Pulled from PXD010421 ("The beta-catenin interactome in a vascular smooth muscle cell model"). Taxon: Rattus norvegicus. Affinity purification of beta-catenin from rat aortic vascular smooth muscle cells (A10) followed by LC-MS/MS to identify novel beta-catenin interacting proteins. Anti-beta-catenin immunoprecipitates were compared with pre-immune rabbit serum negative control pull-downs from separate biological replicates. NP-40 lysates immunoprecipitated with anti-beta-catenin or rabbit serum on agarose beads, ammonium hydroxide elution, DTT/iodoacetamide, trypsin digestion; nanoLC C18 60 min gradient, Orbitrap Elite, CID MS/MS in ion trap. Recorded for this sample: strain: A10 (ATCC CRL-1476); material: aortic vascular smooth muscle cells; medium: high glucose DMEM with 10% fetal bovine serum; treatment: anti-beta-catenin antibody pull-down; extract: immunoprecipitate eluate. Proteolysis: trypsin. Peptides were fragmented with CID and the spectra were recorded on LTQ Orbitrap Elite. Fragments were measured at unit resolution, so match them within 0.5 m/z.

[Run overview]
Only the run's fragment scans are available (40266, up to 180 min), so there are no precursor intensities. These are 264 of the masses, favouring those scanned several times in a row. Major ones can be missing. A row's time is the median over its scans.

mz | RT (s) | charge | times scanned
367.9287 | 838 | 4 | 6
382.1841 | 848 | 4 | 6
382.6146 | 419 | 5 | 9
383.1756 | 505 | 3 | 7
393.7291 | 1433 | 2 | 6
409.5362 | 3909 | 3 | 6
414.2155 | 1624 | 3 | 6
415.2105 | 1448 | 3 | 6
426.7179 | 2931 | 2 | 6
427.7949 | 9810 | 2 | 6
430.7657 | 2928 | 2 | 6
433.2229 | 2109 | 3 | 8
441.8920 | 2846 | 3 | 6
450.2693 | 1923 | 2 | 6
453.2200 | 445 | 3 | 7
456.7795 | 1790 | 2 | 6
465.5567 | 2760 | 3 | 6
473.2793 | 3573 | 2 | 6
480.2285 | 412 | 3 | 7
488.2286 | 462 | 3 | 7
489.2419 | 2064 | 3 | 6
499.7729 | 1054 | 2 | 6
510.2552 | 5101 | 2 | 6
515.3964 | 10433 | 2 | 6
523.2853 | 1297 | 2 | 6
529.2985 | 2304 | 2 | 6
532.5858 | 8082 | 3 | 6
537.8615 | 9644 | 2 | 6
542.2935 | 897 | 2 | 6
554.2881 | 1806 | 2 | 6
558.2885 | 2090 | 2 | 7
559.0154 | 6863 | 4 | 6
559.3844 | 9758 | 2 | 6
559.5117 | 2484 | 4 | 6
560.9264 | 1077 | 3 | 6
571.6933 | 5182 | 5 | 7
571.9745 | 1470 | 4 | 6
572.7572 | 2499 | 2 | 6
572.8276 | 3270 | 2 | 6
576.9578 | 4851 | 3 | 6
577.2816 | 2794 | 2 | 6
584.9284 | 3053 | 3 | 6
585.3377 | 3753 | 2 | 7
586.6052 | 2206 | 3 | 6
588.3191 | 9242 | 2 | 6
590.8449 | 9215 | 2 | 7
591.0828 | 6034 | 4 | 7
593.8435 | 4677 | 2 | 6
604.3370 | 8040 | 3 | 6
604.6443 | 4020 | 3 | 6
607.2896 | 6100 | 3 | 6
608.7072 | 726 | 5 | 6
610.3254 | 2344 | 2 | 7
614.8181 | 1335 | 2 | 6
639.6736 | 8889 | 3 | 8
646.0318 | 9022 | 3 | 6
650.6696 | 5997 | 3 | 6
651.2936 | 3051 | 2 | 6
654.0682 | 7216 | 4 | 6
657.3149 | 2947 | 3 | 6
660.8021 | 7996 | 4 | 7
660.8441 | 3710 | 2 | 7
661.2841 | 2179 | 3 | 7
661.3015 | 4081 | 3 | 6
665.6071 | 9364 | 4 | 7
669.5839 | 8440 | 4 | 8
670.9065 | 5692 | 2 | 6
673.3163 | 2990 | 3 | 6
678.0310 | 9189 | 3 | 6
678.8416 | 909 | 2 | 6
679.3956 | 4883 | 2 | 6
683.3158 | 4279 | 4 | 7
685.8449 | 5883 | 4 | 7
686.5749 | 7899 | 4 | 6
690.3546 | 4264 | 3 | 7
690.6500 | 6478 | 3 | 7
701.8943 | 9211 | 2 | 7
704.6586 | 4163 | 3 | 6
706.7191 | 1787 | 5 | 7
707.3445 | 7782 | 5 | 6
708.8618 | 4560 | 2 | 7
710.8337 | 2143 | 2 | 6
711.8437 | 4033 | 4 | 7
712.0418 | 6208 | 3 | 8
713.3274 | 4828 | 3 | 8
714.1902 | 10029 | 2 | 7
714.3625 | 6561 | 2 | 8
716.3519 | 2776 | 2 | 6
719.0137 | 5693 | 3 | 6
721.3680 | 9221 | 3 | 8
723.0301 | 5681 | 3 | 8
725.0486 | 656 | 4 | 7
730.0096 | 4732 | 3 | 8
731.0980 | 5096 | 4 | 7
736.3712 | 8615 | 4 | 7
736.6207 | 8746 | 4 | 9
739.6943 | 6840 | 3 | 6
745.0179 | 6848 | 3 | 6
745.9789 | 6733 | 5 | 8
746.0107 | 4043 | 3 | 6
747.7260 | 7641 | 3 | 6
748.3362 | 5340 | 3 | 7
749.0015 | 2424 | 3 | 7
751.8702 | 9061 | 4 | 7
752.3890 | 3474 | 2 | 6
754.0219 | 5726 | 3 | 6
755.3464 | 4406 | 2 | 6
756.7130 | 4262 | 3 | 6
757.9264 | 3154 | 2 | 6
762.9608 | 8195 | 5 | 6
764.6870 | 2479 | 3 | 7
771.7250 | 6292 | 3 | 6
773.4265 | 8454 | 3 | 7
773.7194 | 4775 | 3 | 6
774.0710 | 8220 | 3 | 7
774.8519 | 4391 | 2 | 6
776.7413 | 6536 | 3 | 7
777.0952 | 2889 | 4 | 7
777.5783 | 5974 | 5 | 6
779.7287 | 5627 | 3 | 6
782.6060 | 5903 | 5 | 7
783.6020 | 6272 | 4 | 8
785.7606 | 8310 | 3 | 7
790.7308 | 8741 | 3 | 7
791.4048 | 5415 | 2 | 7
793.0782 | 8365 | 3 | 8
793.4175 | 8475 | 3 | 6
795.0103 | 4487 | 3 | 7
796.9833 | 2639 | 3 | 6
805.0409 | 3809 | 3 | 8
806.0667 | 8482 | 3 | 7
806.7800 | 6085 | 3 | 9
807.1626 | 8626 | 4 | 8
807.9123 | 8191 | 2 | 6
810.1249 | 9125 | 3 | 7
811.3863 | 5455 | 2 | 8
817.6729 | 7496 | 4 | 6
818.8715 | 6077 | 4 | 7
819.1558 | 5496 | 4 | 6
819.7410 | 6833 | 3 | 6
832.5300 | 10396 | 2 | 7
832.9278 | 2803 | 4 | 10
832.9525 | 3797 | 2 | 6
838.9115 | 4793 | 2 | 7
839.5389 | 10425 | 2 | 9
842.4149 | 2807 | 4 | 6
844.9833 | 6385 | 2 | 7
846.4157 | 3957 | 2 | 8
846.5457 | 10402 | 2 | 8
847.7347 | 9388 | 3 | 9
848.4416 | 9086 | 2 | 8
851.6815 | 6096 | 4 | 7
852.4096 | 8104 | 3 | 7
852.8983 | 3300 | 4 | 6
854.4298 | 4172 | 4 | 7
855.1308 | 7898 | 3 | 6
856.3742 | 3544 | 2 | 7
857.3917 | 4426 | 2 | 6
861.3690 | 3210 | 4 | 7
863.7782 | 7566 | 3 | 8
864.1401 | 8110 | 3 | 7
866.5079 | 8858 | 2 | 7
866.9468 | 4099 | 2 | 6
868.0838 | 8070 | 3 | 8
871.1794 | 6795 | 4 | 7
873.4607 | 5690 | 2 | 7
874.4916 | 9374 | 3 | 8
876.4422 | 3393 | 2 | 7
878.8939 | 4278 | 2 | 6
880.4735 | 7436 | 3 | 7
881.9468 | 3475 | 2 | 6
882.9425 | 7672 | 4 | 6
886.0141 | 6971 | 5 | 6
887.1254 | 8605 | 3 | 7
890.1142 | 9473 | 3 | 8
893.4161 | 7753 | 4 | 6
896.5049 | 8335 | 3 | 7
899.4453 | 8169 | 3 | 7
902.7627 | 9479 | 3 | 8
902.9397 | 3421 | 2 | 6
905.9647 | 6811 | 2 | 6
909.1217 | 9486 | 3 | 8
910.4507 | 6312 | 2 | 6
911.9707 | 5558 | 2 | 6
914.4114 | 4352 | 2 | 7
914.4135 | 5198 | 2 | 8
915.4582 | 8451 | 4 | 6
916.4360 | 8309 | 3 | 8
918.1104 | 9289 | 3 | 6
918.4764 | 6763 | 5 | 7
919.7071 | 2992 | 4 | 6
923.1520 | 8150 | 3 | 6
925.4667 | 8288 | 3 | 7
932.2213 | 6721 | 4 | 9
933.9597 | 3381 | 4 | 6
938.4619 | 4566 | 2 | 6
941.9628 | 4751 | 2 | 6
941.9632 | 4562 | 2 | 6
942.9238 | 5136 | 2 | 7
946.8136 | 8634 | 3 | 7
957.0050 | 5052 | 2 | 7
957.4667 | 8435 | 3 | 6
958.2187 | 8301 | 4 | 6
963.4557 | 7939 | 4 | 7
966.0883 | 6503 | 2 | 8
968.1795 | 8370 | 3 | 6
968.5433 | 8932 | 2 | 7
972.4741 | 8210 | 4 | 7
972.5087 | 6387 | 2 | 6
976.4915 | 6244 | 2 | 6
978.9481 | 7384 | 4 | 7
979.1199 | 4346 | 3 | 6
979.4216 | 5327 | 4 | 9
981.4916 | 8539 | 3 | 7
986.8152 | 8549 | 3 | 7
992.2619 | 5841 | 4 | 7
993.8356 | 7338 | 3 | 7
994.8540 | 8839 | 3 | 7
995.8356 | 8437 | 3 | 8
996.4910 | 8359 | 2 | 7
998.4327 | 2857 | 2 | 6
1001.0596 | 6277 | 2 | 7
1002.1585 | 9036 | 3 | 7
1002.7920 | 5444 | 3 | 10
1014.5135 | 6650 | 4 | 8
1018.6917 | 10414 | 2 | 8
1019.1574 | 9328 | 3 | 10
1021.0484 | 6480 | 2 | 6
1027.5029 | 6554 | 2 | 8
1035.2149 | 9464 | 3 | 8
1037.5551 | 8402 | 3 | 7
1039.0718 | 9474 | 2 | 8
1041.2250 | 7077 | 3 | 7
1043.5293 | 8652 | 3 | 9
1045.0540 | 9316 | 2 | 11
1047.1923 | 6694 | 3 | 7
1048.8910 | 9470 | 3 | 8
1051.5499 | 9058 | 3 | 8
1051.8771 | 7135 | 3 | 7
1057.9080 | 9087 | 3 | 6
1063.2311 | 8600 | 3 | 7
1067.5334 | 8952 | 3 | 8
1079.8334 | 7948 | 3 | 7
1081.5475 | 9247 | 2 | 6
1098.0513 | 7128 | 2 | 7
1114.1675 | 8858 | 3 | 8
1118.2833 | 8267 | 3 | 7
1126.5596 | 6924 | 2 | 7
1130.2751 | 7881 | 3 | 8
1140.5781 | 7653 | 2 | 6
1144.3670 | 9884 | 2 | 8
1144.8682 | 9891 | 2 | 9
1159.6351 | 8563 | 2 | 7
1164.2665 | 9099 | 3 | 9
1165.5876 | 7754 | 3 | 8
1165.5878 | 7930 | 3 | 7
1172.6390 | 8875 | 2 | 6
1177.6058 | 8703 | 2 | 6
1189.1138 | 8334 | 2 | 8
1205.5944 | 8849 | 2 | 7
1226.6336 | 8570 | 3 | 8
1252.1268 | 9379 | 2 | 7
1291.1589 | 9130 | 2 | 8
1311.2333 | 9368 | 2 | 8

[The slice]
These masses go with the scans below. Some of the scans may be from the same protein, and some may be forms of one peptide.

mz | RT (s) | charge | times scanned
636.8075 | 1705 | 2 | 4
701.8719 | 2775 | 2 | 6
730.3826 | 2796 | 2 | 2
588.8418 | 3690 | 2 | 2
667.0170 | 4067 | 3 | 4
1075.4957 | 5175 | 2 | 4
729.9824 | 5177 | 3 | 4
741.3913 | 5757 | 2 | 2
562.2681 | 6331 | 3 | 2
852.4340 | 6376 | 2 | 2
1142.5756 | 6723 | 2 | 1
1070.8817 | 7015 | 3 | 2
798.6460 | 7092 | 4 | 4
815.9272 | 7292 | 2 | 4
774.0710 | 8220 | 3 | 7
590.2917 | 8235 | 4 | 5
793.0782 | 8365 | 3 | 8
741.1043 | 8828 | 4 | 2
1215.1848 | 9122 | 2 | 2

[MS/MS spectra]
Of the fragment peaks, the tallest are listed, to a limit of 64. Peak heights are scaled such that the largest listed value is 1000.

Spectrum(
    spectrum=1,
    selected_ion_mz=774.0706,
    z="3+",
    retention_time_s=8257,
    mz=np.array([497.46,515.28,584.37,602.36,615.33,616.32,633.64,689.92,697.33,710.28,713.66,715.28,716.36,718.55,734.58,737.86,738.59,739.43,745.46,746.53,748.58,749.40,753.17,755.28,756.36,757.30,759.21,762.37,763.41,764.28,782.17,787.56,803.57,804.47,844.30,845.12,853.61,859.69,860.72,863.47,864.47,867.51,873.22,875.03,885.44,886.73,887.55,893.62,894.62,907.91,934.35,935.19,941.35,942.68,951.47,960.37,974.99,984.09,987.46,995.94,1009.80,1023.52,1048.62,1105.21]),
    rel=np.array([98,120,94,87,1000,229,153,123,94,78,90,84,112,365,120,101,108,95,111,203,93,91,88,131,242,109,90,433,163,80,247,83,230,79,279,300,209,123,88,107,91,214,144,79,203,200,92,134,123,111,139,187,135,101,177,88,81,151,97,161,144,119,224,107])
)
Candidate peptides:
#1 SSGVALSIAVGLLEC[Carbamidomethyl]TFPNTGAR, 99%
Peak identities:
m/z 615.33: y6
m/z 762.37: y7
m/z 863.47: y8
m/z 1023.52: y9
m/z 689.92: y12 2+
m/z 718.55: y13 2+
m/z 803.57: y15 2+
m/z 515.28: b6
m/z 602.36: b7
m/z 715.28: b8
m/z 885.44: b10
m/z 853.61: b17 2+
m/z 1009.80: b20 2+
m/z 867.51: b10-H2O
m/z 616.32: y6 iso1
m/z 763.41: y7 iso1

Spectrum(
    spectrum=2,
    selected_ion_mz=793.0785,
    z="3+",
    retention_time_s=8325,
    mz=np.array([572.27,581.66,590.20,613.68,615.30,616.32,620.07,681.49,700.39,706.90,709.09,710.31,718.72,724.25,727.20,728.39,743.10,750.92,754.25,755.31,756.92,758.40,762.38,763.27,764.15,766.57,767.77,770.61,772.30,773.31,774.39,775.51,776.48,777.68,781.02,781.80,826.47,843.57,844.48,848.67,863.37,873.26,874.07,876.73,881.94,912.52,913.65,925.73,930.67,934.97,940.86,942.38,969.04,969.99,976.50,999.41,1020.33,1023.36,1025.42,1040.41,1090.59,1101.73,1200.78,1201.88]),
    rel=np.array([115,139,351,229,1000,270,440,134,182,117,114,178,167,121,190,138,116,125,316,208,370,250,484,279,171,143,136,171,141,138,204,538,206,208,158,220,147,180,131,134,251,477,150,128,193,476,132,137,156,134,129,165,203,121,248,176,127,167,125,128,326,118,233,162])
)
Candidate peptides:
#1 [Carbamidomethyl]-SSGVALSIAVGLLEC[Carbamidomethyl]TFPNTGAR, 35%
Peak identities:
m/z 615.30: y6
m/z 762.38: y7
m/z 863.37: y8
m/z 1023.36: y9
m/z 572.27: b6
m/z 772.30: b8
m/z 843.57: b9
m/z 942.38: b10
m/z 999.41: b11
m/z 613.68: b13 2+
m/z 881.94: b17 2+
m/z 930.67: b18 2+
m/z 873.26: b17-H2O 2+
m/z 616.32: y6 iso1
m/z 763.27: y7 iso1

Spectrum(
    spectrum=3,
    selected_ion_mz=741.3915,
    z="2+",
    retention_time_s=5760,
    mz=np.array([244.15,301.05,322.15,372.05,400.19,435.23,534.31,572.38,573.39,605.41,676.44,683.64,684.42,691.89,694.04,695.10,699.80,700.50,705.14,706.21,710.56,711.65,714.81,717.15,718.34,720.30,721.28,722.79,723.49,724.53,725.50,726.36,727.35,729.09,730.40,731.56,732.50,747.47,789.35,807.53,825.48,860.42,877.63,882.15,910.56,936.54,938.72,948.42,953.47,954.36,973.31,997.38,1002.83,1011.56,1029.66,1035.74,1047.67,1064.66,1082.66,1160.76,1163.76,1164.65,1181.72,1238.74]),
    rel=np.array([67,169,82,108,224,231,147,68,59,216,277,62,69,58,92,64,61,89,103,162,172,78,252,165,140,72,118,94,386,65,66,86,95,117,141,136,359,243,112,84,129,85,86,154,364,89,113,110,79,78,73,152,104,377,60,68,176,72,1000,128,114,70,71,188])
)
Candidate peptides:
#1 NEGVATYAAAVLFR, 99%
Peak identities:
m/z 322.15: y2
m/z 435.23: y3
m/z 534.31: y4
m/z 605.41: y5
m/z 676.44: y6
m/z 747.47: y7
m/z 910.56: y8
m/z 1011.56: y9
m/z 1082.66: y10
m/z 1181.72: y11
m/z 1238.74: y12
m/z 684.42: y13 2+
m/z 244.15: b2
m/z 301.05: b3
m/z 400.19: b4
m/z 572.38: b6
m/z 948.42: b10
m/z 1047.67: b11
m/z 1160.76: b12
m/z 1064.66: y10-H2O
m/z 789.35: b8-NH3
m/z 860.42: b9-NH3
m/z 1029.66: b11-H2O
m/z 732.50: parent-H2O 2+

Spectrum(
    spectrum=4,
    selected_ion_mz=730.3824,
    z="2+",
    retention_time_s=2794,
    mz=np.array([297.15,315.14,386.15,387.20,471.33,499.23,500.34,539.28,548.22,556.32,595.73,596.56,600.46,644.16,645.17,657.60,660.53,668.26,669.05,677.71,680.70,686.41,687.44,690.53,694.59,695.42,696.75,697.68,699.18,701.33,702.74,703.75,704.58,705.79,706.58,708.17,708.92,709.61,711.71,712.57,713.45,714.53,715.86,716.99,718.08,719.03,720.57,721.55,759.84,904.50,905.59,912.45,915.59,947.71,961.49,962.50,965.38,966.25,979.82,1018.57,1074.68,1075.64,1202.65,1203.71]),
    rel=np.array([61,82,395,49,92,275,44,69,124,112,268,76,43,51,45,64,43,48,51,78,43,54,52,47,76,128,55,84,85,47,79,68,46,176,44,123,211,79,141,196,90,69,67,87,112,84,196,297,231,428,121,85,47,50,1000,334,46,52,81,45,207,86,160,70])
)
Candidate peptides:
#1 [Carbamidomethyl]-ISGAIGPC[Carbamidomethyl]VSLNSK, 85%
Peak identities:
m/z 548.22: y5
m/z 904.50: y8
m/z 961.49: y9
m/z 1074.68: y10
m/z 1202.65: y12
m/z 315.14: b3
m/z 386.15: b4
m/z 499.23: b5
m/z 556.32: b6
m/z 912.45: b9
m/z 297.15: b3-H2O
m/z 471.33: a5
m/z 721.55: parent-H2O 2+
m/z 387.20: b4 iso1
m/z 500.34: b5 iso1
m/z 905.59: y8 iso1
m/z 962.50: y9 iso1
m/z 1075.64: y10 iso1
m/z 1203.71: y12 iso1

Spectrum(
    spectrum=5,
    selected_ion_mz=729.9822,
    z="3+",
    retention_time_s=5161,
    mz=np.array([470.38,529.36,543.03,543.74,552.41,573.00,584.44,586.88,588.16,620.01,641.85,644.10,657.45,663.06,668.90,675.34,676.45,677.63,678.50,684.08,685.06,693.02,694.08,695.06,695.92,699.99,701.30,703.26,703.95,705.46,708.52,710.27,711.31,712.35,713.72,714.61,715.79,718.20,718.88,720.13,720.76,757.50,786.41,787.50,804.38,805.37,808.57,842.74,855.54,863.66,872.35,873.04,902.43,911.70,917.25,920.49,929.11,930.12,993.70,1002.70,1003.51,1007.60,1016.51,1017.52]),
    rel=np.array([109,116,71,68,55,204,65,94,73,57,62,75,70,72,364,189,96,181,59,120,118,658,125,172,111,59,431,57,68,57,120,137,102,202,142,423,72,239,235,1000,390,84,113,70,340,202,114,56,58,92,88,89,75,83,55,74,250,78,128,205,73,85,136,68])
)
Candidate peptides: no confident match

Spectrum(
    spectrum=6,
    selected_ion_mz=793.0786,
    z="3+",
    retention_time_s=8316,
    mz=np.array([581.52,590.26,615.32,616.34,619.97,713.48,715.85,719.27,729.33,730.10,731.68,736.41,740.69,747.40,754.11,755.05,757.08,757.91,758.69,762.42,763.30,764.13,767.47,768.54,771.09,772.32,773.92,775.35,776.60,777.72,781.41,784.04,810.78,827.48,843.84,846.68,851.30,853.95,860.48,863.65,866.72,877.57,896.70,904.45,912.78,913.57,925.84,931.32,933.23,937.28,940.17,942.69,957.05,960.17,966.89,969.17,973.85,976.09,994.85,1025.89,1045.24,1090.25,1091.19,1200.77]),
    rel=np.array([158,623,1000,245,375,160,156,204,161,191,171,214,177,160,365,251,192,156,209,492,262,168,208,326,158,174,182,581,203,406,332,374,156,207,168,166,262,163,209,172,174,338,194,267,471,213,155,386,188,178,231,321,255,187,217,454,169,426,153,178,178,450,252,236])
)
Candidate peptides:
#1 [Carbamidomethyl]-SSGVALSIAVGLLEC[Carbamidomethyl]TFPNTGAR, 35%
Peak identities:
m/z 615.32: y6
m/z 762.42: y7
m/z 863.65: y8
m/z 960.17: y18 2+
m/z 1045.24: y20 2+
m/z 772.32: b8
m/z 942.69: b10
m/z 616.34: y6 iso1
m/z 763.30: y7 iso1

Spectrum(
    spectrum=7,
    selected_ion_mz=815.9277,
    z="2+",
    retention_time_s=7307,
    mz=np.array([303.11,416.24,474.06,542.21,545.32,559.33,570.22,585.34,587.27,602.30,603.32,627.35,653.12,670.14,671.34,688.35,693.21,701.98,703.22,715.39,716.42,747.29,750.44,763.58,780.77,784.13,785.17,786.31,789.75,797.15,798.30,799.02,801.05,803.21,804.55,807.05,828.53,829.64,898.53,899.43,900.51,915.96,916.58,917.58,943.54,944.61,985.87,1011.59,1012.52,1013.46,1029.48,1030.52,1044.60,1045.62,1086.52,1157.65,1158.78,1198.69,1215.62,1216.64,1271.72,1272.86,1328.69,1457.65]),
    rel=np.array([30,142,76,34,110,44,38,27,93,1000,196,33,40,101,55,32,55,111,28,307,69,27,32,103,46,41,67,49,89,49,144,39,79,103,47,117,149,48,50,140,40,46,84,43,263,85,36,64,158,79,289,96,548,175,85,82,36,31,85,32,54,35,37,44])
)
Candidate peptides:
#1 IDMNLTDLLGELQR, 99%
Peak identities:
m/z 303.11: y2
m/z 416.24: y3
m/z 545.32: y4
m/z 602.30: y5
m/z 715.39: y6
m/z 828.53: y7
m/z 943.54: y8
m/z 1044.60: y9
m/z 1157.65: y10
m/z 1271.72: y11
m/z 701.98: y12 2+
m/z 474.06: b4
m/z 587.27: b5
m/z 688.35: b6
m/z 803.21: b7
m/z 916.58: b8
m/z 1029.48: b9
m/z 1086.52: b10
m/z 1215.62: b11
m/z 1328.69: b12
m/z 585.34: y5-NH3
m/z 627.35: y11-H2O 2+
m/z 570.22: b5-NH3
m/z 898.53: b8-H2O
m/z 899.43: b8-NH3
m/z 1011.59: b9-H2O
m/z 1012.52: b9-NH3
m/z 1198.69: b11-NH3
m/z 559.33: a5
m/z 807.05: parent-H2O 2+
m/z 603.32: y5 iso1
m/z 716.42: y6 iso1
m/z 829.64: y7 iso1
m/z 900.51: b8-NH3 iso1
m/z 917.58: b8 iso1
m/z 944.61: y8 iso1
m/z 1013.46: b9-NH3 iso1
m/z 1030.52: b9 iso1
m/z 1045.62: y9 iso1
m/z 1158.78: y10 iso1
m/z 1216.64: b11 iso1
m/z 1272.86: y11 iso1

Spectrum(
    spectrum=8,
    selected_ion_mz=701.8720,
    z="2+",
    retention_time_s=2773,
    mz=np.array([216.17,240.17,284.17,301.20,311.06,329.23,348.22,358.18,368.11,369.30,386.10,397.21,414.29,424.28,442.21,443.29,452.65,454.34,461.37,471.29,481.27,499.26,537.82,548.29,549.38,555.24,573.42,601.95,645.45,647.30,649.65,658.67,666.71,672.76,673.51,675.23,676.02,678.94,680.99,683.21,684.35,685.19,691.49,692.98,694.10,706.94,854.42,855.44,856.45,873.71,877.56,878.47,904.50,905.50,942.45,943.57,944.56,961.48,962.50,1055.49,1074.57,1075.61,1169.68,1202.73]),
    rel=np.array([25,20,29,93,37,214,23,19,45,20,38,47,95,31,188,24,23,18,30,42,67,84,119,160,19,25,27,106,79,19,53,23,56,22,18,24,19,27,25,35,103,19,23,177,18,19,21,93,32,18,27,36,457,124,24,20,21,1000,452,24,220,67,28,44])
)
Compared with scan 4, this peptide measures about 57.02 Da lighter. The peaks in common include that scan's y5, y8, y9, y10 and y12. Shifted by that mass: scan 4's b4 to 329.23, b5 to 442.21, b6 to 499.26, b9 to 855.44.
Candidate peptides:
#1 ISGAIGPC[Carbamidomethyl]VSLNSK, 99%
Peak identities:
m/z 348.22: y3
m/z 461.37: y4
m/z 548.29: y5
m/z 904.50: y8
m/z 961.48: y9
m/z 1074.57: y10
m/z 537.82: y10 2+
m/z 573.42: y11 2+
m/z 1202.73: y12
m/z 601.95: y12 2+
m/z 645.45: y13 2+
m/z 329.23: b4
m/z 442.21: b5
m/z 499.26: b6
m/z 855.44: b9
m/z 942.45: b10
m/z 1055.49: b11
m/z 1169.68: b12
m/z 216.17: y2-H2O
m/z 240.17: b3-H2O
m/z 424.28: b5-H2O
m/z 301.20: a4
m/z 414.29: a5
m/z 471.29: a6
m/z 692.98: parent-H2O 2+
m/z 549.38: y5 iso1
m/z 856.45: b9 iso1
m/z 905.50: y8 iso1
m/z 962.50: y9 iso1
m/z 1075.61: y10 iso1

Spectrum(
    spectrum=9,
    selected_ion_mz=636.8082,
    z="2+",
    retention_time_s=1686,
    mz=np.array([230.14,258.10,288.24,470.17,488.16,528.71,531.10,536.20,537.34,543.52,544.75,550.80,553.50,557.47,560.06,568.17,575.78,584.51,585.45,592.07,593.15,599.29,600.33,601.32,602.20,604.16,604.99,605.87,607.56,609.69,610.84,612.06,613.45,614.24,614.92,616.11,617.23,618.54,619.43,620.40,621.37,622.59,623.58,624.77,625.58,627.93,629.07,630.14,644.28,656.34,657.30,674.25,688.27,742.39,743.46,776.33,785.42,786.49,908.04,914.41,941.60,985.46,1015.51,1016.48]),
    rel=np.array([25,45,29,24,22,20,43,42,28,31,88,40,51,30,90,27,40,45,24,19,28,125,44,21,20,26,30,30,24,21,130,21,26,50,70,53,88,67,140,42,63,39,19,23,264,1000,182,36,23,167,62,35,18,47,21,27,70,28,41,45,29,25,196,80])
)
Candidate peptides:
#1 [Carbamidomethyl]-AETEEGPDVLR, 40%
#2 AE[Carbamidomethyl]TEEGPDVLR, 35%
Peak identities for the leading candidate:
m/z 288.24: y2
m/z 599.29: y5
m/z 656.34: y6
m/z 785.42: y7
m/z 914.41: y8
m/z 1015.51: y9
m/z 258.10: b2
m/z 488.16: b4
m/z 617.23: b5
m/z 674.25: b6
m/z 985.46: b9
m/z 470.17: b4-H2O
m/z 230.14: a2
m/z 627.93: parent-H2O 2+
m/z 600.33: y5 iso1
m/z 657.30: y6 iso1
m/z 786.49: y7 iso1
m/z 1016.48: y9 iso1

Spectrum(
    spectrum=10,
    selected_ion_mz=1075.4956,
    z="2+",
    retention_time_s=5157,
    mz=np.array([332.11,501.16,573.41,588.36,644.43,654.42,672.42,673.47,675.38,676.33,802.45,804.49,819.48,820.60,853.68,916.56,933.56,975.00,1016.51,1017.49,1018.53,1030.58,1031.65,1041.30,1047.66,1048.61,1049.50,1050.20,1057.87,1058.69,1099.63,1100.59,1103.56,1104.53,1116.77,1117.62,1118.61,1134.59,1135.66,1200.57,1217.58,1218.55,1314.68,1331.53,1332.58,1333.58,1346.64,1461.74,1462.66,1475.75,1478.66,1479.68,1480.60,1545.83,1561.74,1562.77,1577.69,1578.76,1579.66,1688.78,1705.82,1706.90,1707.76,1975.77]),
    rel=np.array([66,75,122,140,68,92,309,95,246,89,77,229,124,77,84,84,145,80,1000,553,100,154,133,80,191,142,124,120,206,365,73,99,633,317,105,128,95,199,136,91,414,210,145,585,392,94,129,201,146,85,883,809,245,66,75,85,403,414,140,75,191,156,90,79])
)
Candidate peptides:
#1 SPFLQVFNNSPDESSYYR, 99%
Peak identities:
m/z 501.16: y3
m/z 588.36: y4
m/z 675.38: y5
m/z 804.49: y6
m/z 1016.51: y8
m/z 1103.56: y9
m/z 1217.58: y10
m/z 1331.53: y11
m/z 1478.66: y12
m/z 1577.69: y13
m/z 1705.82: y14
m/z 853.68: y14 2+
m/z 332.11: b3
m/z 573.41: b5
m/z 672.42: b6
m/z 819.48: b7
m/z 933.56: b8
m/z 1047.66: b9
m/z 1134.59: b10
m/z 1346.64: b12
m/z 1475.75: b13
m/z 1562.77: b14
m/z 1975.77: b17
m/z 1200.57: y10-NH3
m/z 1314.68: y11-NH3
m/z 1461.74: y12-NH3
m/z 1688.78: y14-NH3
m/z 654.42: b6-H2O
m/z 802.45: b7-NH3
m/z 916.56: b8-NH3
m/z 1030.58: b9-NH3
m/z 1117.62: b10-NH3
m/z 1545.83: b14-NH3
m/z 644.43: a6
m/z 673.47: b6 iso1
m/z 676.33: y5 iso1
m/z 820.60: b7 iso1
m/z 1017.49: y8 iso1
m/z 1048.61: b9 iso1
m/z 1104.53: y9 iso1
m/z 1118.61: b10-NH3 iso1
m/z 1135.66: b10 iso1
m/z 1218.55: y10 iso1
m/z 1332.58: y11 iso1
m/z 1462.66: y12-NH3 iso1
m/z 1479.68: y12 iso1
m/z 1578.76: y13 iso1
m/z 1706.90: y14 iso1

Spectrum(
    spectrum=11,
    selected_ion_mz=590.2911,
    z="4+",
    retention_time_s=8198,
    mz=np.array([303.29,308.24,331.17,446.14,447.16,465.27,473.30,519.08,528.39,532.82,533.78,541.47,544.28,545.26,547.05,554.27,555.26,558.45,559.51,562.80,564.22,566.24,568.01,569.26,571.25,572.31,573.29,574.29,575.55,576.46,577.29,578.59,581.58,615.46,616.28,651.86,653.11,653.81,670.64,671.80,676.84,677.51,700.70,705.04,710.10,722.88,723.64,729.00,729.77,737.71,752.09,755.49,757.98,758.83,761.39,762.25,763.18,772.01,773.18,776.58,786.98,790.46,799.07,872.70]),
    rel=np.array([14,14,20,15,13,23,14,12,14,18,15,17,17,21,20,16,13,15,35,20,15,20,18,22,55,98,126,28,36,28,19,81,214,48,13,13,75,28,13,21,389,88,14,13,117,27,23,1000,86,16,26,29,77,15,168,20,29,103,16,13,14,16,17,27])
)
Candidate peptides: none found

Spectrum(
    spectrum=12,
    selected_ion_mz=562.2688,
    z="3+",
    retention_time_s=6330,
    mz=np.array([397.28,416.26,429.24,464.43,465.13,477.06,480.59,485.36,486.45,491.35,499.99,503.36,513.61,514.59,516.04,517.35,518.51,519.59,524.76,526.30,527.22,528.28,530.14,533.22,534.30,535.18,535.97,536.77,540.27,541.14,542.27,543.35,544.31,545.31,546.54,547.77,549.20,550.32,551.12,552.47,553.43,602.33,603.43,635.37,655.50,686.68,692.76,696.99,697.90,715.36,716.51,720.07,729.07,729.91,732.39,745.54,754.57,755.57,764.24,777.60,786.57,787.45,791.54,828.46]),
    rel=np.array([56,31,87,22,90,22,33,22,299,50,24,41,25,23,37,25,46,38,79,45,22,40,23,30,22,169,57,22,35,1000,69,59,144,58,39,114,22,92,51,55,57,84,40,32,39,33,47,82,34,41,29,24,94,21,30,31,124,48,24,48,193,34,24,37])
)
Relative to scan 7, the neutral mass is about 53.94 Da heavier. Shared peaks include that scan's y3, y5, y6 and y7. Moved by the same mass, divided by the ion's charge: that scan's y12 2+ to 729.07.
Candidate peptides:
#1 IDM[Oxidation]NLTDLLGELQR and a calcium ion in place of two protons (+37.947 Da), position not fixed by the fragments, 90%
Peak identities:
m/z 416.26: y3
m/z 602.33: y5
m/z 715.36: y6
m/z 828.46: y7
m/z 729.07: y12 2+
m/z 786.57: y13 2+
m/z 429.24: b7 2+

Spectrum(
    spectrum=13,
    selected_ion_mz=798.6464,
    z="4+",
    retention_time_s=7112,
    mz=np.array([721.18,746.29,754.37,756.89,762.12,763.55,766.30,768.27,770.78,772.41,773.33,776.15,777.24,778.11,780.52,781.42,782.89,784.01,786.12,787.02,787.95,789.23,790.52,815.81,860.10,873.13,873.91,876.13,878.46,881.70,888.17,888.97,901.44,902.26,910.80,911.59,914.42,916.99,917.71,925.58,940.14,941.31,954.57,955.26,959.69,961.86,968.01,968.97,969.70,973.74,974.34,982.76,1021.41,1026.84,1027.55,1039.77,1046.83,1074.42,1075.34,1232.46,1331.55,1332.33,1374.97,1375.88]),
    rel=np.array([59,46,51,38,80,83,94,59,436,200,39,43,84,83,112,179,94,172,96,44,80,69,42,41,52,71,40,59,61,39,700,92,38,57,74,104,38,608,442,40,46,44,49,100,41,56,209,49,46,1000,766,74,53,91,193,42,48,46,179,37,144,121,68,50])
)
Candidate peptides: no reliable match

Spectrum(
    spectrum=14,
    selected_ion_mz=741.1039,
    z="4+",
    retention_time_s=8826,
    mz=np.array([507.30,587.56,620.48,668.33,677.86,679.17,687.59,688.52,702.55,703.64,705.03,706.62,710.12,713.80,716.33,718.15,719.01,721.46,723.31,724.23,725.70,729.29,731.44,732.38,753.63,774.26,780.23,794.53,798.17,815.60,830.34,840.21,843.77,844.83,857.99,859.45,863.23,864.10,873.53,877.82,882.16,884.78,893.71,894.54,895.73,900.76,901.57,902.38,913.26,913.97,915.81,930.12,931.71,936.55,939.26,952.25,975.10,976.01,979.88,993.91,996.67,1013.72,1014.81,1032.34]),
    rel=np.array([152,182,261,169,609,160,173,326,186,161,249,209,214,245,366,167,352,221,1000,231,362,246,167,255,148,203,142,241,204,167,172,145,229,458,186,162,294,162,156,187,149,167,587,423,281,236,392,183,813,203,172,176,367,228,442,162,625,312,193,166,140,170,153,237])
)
Candidate peptides:
#1 GPQM[Oxidation]PLIFLYVVDTC[Carbamidomethyl]IEDEDLQALK with a calcium ion in place of two protons (+37.947 Da); the site is not settled, 40%
Peak identities:
m/z 931.71: y8
m/z 718.15: y12 2+
m/z 794.53: y13 2+
m/z 843.77: y14 2+
m/z 893.71: y15 2+
m/z 975.10: y16 2+

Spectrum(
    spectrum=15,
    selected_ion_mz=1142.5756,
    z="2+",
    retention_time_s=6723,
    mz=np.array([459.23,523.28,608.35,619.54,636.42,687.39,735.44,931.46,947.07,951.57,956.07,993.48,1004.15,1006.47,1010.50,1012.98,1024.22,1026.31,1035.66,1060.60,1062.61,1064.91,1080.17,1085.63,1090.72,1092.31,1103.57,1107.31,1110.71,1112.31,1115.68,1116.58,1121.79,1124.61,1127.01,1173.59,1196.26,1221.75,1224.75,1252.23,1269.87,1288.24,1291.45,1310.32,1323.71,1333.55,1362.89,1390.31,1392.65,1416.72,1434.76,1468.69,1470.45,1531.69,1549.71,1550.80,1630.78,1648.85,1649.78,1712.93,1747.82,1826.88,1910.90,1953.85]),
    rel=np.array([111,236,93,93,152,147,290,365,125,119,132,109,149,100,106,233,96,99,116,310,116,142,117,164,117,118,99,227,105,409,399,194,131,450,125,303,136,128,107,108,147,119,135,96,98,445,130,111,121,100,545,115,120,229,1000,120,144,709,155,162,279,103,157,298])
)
Candidate peptides:
#1 IFLYVVDTC[Carbamidomethyl]IEDEDLQALK, 99%
Peak identities:
m/z 459.23: y4
m/z 687.39: y6
m/z 931.46: y8
m/z 1060.60: y9
m/z 1173.59: y10
m/z 1333.55: y11
m/z 1434.76: y12
m/z 1549.71: y13
m/z 1648.85: y14
m/z 1747.82: y15
m/z 1910.90: y16
m/z 956.07: y16 2+
m/z 636.42: b5
m/z 735.44: b6
m/z 951.57: b8
m/z 1224.75: b10
m/z 1468.69: b12
m/z 1953.85: b16
m/z 1531.69: y13-H2O
m/z 1630.78: y14-H2O
m/z 947.07: y16-H2O 2+
m/z 608.35: a5
m/z 1550.80: y13 iso1
m/z 1649.78: y14 iso1

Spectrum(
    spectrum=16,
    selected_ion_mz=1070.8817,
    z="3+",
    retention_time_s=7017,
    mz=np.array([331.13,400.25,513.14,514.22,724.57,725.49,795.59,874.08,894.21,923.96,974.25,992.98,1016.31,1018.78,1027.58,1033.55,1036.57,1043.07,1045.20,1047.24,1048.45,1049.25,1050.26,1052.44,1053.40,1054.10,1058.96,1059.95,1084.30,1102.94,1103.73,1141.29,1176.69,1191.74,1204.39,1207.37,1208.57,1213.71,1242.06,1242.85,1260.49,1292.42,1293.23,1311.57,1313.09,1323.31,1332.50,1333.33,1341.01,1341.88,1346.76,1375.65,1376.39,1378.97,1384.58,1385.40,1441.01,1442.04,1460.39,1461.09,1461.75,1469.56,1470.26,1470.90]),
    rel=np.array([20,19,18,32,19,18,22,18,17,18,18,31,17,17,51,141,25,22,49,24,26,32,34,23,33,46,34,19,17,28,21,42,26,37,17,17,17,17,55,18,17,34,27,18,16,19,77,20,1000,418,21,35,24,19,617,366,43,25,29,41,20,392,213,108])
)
Candidate peptides:
#1 IC[Carbamidomethyl]GLSPTTTLAIYFEVVNQH[Carbamidomethyl]NAPIPQGGR, 35%
Peak identities:
m/z 514.22: y5
m/z 795.59: y8
m/z 1048.45: y18 2+
m/z 1341.01: y24 2+
m/z 1384.58: y25 2+
m/z 1441.01: y26 2+
m/z 1469.56: y27 2+
m/z 1033.55: y28 3+
m/z 1461.75: b26 2+
m/z 1460.39: y27-H2O 2+

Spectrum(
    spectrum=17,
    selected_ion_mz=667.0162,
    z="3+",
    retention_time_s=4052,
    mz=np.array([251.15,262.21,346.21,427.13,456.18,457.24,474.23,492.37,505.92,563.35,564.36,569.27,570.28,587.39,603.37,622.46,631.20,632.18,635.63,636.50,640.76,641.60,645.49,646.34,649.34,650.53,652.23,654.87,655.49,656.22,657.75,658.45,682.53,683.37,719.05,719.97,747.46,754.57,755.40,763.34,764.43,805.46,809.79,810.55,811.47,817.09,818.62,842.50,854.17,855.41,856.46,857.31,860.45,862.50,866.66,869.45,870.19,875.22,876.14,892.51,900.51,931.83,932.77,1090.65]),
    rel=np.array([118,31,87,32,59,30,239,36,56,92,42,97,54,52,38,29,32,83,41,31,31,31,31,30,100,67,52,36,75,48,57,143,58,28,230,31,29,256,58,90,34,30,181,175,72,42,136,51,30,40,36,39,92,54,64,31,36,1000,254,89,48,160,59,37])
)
Candidate peptides:
#1 HLLQAPVDDAQEILH[Carbamidomethyl]SR, 90%
Peak identities:
m/z 262.21: y2
m/z 456.18: y3
m/z 569.27: y4
m/z 682.53: y5
m/z 505.92: y8 2+
m/z 719.05: y12 2+
m/z 754.57: y13 2+
m/z 818.62: y14 2+
m/z 875.22: y15 2+
m/z 931.83: y16 2+
m/z 251.15: b2
m/z 492.37: b4
m/z 563.35: b5
m/z 869.45: b15 2+
m/z 346.21: b3-H2O
m/z 763.34: b14-H2O 2+
m/z 860.45: b15-H2O 2+
m/z 564.36: b5 iso1
m/z 683.37: y5 iso1

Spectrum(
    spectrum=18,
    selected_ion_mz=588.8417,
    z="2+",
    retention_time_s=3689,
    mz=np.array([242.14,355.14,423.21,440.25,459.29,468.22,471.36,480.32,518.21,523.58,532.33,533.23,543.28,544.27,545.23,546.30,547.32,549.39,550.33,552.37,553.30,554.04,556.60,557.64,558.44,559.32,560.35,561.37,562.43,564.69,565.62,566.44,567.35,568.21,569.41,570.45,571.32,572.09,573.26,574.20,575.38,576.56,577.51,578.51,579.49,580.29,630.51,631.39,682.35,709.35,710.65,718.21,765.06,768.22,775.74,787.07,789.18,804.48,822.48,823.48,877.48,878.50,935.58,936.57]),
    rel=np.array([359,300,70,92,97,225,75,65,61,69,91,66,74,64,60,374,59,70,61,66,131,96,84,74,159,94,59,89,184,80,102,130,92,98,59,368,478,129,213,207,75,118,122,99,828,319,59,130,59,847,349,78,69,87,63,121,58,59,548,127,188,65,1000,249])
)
Candidate peptides:
#1 LQLLYSNGIR, 99%
Peak identities:
m/z 459.29: y4
m/z 546.30: y5
m/z 709.35: y6
m/z 822.48: y7
m/z 935.58: y8
m/z 532.33: y9 2+
m/z 242.14: b2
m/z 631.39: b5
m/z 440.25: a4
m/z 355.14: b3 or y6 2+
m/z 468.22: b4 or y8 2+
m/z 579.49: parent-H2O 2+
m/z 547.32: y5 iso1
m/z 823.48: y7 iso1
m/z 936.57: y8 iso1

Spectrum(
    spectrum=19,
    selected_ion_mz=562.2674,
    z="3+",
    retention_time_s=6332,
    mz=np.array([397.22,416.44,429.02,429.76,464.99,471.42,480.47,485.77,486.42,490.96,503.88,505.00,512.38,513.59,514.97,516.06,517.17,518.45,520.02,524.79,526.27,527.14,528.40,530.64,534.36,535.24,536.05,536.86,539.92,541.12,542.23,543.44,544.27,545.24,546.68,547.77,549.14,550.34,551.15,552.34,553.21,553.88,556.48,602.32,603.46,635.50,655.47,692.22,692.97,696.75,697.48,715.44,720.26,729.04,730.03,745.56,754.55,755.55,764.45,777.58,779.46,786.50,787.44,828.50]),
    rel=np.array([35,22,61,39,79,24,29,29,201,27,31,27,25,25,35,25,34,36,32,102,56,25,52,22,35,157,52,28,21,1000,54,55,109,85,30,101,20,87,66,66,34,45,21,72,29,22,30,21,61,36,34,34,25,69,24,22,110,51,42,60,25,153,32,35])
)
Same precursor as scan 12 and at about the same time. The peaks in common include that scan's y5, y6, y7 and y13 2+.
Candidate peptides:
#1 IDM[Oxidation]NLTDLLGELQR + a calcium ion in place of two protons (+37.947 Da) (site open), 90%
Peak identities:
m/z 602.32: y5
m/z 715.44: y6
m/z 828.50: y7
m/z 786.50: y13 2+

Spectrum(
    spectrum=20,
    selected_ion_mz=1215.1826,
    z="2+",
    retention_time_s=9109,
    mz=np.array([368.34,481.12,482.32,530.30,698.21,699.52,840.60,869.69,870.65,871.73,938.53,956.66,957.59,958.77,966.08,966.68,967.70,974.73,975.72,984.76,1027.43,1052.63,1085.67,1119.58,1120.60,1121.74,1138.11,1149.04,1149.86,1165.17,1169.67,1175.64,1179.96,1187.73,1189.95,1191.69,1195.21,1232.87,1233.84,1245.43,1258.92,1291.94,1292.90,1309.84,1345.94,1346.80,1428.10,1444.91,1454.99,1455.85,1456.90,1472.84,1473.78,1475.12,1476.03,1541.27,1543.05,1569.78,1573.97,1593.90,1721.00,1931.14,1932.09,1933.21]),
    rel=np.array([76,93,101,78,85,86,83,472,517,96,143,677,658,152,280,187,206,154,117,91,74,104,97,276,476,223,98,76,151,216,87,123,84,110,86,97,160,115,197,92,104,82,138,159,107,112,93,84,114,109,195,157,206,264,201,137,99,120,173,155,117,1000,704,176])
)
Candidate peptides:
#1 GLNTIPLFVQLLYSPIEN[Deamidated]IQR, 50%
#2 GLNTIPLFVQLLYSPIENIQ[Deamidated]R, 10%
Peak identities for the leading candidate:
m/z 870.65: y7
m/z 1120.60: y9
m/z 1233.84: y10
m/z 1346.80: y11
m/z 1475.12: y12
m/z 1573.97: y13
m/z 1721.00: y14
m/z 1931.14: y16
m/z 966.08: y16 2+
m/z 1309.84: b12
m/z 1472.84: b13
m/z 1456.90: y12-H2O
m/z 368.34: b4-H2O
m/z 482.32: b5-NH3
m/z 938.53: b9-NH3
m/z 1291.94: b12-H2O
m/z 1292.90: b12-NH3
m/z 1454.99: b13-H2O
m/z 1543.05: b14-NH3
m/z 1444.91: a13
m/z 871.73: y7 iso1
m/z 1121.74: y9 iso1
m/z 1455.85: b13-H2O iso1
m/z 1476.03: y12 iso1
m/z 1932.09: y16 iso1

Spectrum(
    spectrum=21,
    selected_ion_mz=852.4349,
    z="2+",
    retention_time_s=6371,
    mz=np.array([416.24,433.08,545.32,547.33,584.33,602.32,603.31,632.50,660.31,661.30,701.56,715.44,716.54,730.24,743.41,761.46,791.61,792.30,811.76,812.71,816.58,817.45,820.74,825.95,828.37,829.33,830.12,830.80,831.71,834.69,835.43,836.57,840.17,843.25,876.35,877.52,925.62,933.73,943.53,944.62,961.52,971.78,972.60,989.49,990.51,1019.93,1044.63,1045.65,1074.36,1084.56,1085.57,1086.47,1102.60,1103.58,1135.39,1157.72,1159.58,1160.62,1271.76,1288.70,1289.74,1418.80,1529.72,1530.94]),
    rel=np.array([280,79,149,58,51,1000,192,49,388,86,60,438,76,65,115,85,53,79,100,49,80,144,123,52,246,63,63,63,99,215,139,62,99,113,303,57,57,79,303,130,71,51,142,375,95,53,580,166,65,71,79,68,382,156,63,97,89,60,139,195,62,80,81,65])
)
Against scan 12, the neutral mass is about 19.07 Da heavier. Shared peaks include scan 12's y3, y5, y6 and y7.
Candidate peptides:
#1 [Carbamidomethyl]-IDM[Oxidation]NLTDLLGELQR, 75%
Peak identities:
m/z 416.24: y3
m/z 545.32: y4
m/z 602.32: y5
m/z 715.44: y6
m/z 828.37: y7
m/z 943.53: y8
m/z 1044.63: y9
m/z 1157.72: y10
m/z 1271.76: y11
m/z 1418.80: y12
m/z 433.08: b3
m/z 547.33: b4
m/z 660.31: b5
m/z 761.46: b6
m/z 876.35: b7
m/z 989.49: b8
m/z 1102.60: b9
m/z 1159.58: b10
m/z 1288.70: b11
m/z 1529.72: b13
m/z 584.33: y5-H2O
m/z 925.62: y8-H2O
m/z 743.41: b6-H2O
m/z 1084.56: b9-H2O
m/z 1085.57: b9-NH3
m/z 961.52: a8
m/z 843.25: parent-H2O 2+
m/z 603.31: y5 iso1
m/z 661.30: b5 iso1
m/z 716.54: y6 iso1
m/z 829.33: y7 iso1
m/z 877.52: b7 iso1
m/z 944.62: y8 iso1
m/z 990.51: b8 iso1
m/z 1045.65: y9 iso1
m/z 1086.47: b9-NH3 iso1
m/z 1103.58: b9 iso1
m/z 1160.62: b10 iso1
m/z 1289.74: b11 iso1

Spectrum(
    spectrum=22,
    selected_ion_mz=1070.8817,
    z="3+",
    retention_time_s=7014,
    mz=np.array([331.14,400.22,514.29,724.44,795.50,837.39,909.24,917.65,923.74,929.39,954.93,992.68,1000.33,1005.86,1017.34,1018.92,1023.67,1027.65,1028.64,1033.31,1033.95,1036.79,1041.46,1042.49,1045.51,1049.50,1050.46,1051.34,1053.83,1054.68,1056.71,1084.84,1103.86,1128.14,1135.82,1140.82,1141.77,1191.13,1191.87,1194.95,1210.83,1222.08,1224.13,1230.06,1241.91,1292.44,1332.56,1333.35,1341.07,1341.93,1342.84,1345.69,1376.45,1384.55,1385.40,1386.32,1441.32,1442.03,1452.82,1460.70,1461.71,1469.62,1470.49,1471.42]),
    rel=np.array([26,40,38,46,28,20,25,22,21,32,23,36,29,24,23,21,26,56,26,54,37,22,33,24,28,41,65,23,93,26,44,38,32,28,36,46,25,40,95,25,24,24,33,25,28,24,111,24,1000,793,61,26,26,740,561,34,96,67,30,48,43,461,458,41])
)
Candidate peptides:
#1 IC[Carbamidomethyl]GLSPTTTLAIYFEVVNQH[Carbamidomethyl]NAPIPQGGR, 80%
Peak identities:
m/z 514.29: y5
m/z 724.44: y7
m/z 795.50: y8
m/z 1345.69: y12
m/z 1140.82: y20 2+
m/z 1191.13: y21 2+
m/z 1241.91: y22 2+
m/z 1341.07: y24 2+
m/z 1384.55: y25 2+
m/z 1469.62: y27 2+
m/z 331.14: b3
m/z 400.22: y4-NH3
m/z 1332.56: y24-NH3 2+

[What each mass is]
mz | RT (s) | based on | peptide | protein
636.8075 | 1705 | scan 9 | [Carbamidomethyl]-AETEEGPDVLR (only a guess) | Sec23a, if the peptide is right
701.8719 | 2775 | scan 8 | ISGAIGPC[Carbamidomethyl]VSLNSK | Sec23a
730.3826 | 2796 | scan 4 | [Carbamidomethyl]-ISGAIGPC[Carbamidomethyl]VSLNSK | Sec23a
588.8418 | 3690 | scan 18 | LQLLYSNGIR | Ebf1
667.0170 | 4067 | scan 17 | HLLQAPVDDAQEILH[Carbamidomethyl]SR | Sec23a
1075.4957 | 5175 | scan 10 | SPFLQVFNNSPDESSYYR | Sec23a
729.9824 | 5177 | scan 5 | unknown | -
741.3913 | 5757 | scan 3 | NEGVATYAAAVLFR | Ctnnb1
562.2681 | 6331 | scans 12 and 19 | IDM[Oxidation]NLTDLLGELQR with a calcium ion in place of two protons (+37.947 Da); the site is not settled | Sec23a
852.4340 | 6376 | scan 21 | [Carbamidomethyl]-IDM[Oxidation]NLTDLLGELQR (uncertain) | Sec23a, if the peptide is right
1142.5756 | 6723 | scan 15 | IFLYVVDTC[Carbamidomethyl]IEDEDLQALK | Sec23a
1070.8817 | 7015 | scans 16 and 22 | IC[Carbamidomethyl]GLSPTTTLAIYFEVVNQH[Carbamidomethyl]NAPIPQGGR (uncertain) | Sec23a, if the peptide is right
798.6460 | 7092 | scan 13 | unknown | -
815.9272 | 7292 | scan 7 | IDMNLTDLLGELQR | Sec23a
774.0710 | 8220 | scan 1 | SSGVALSIAVGLLEC[Carbamidomethyl]TFPNTGAR | Sec23a
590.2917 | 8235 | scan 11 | unknown | -
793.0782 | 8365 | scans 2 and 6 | [Carbamidomethyl]-SSGVALSIAVGLLEC[Carbamidomethyl]TFPNTGAR (only a guess) | Sec23a, if the peptide is right
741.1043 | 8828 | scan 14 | GPQM[Oxidation]PLIFLYVVDTC[Carbamidomethyl]IEDEDLQALK with a calcium ion in place of two protons (+37.947 Da); the site is not settled (only a guess) | Sec23a, if the peptide is right
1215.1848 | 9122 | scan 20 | GLNTIPLFVQLLYSPIEN[Deamidated]IQR (uncertain) | Ctnnb1, if the peptide is right

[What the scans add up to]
- Scans 1, 4, 7, 8, 10, 12, 15, 17 and 19: 6 peptides of Protein transport protein SEC23 (Sec23a, F7F6X6). These scans cover residues 130-148, 236-249, 263-285, 416-429, 587-604 and 683-699 of its 765 residues. Scans 2, 6, 9, 14, 16, 21 and 22 may belong here too.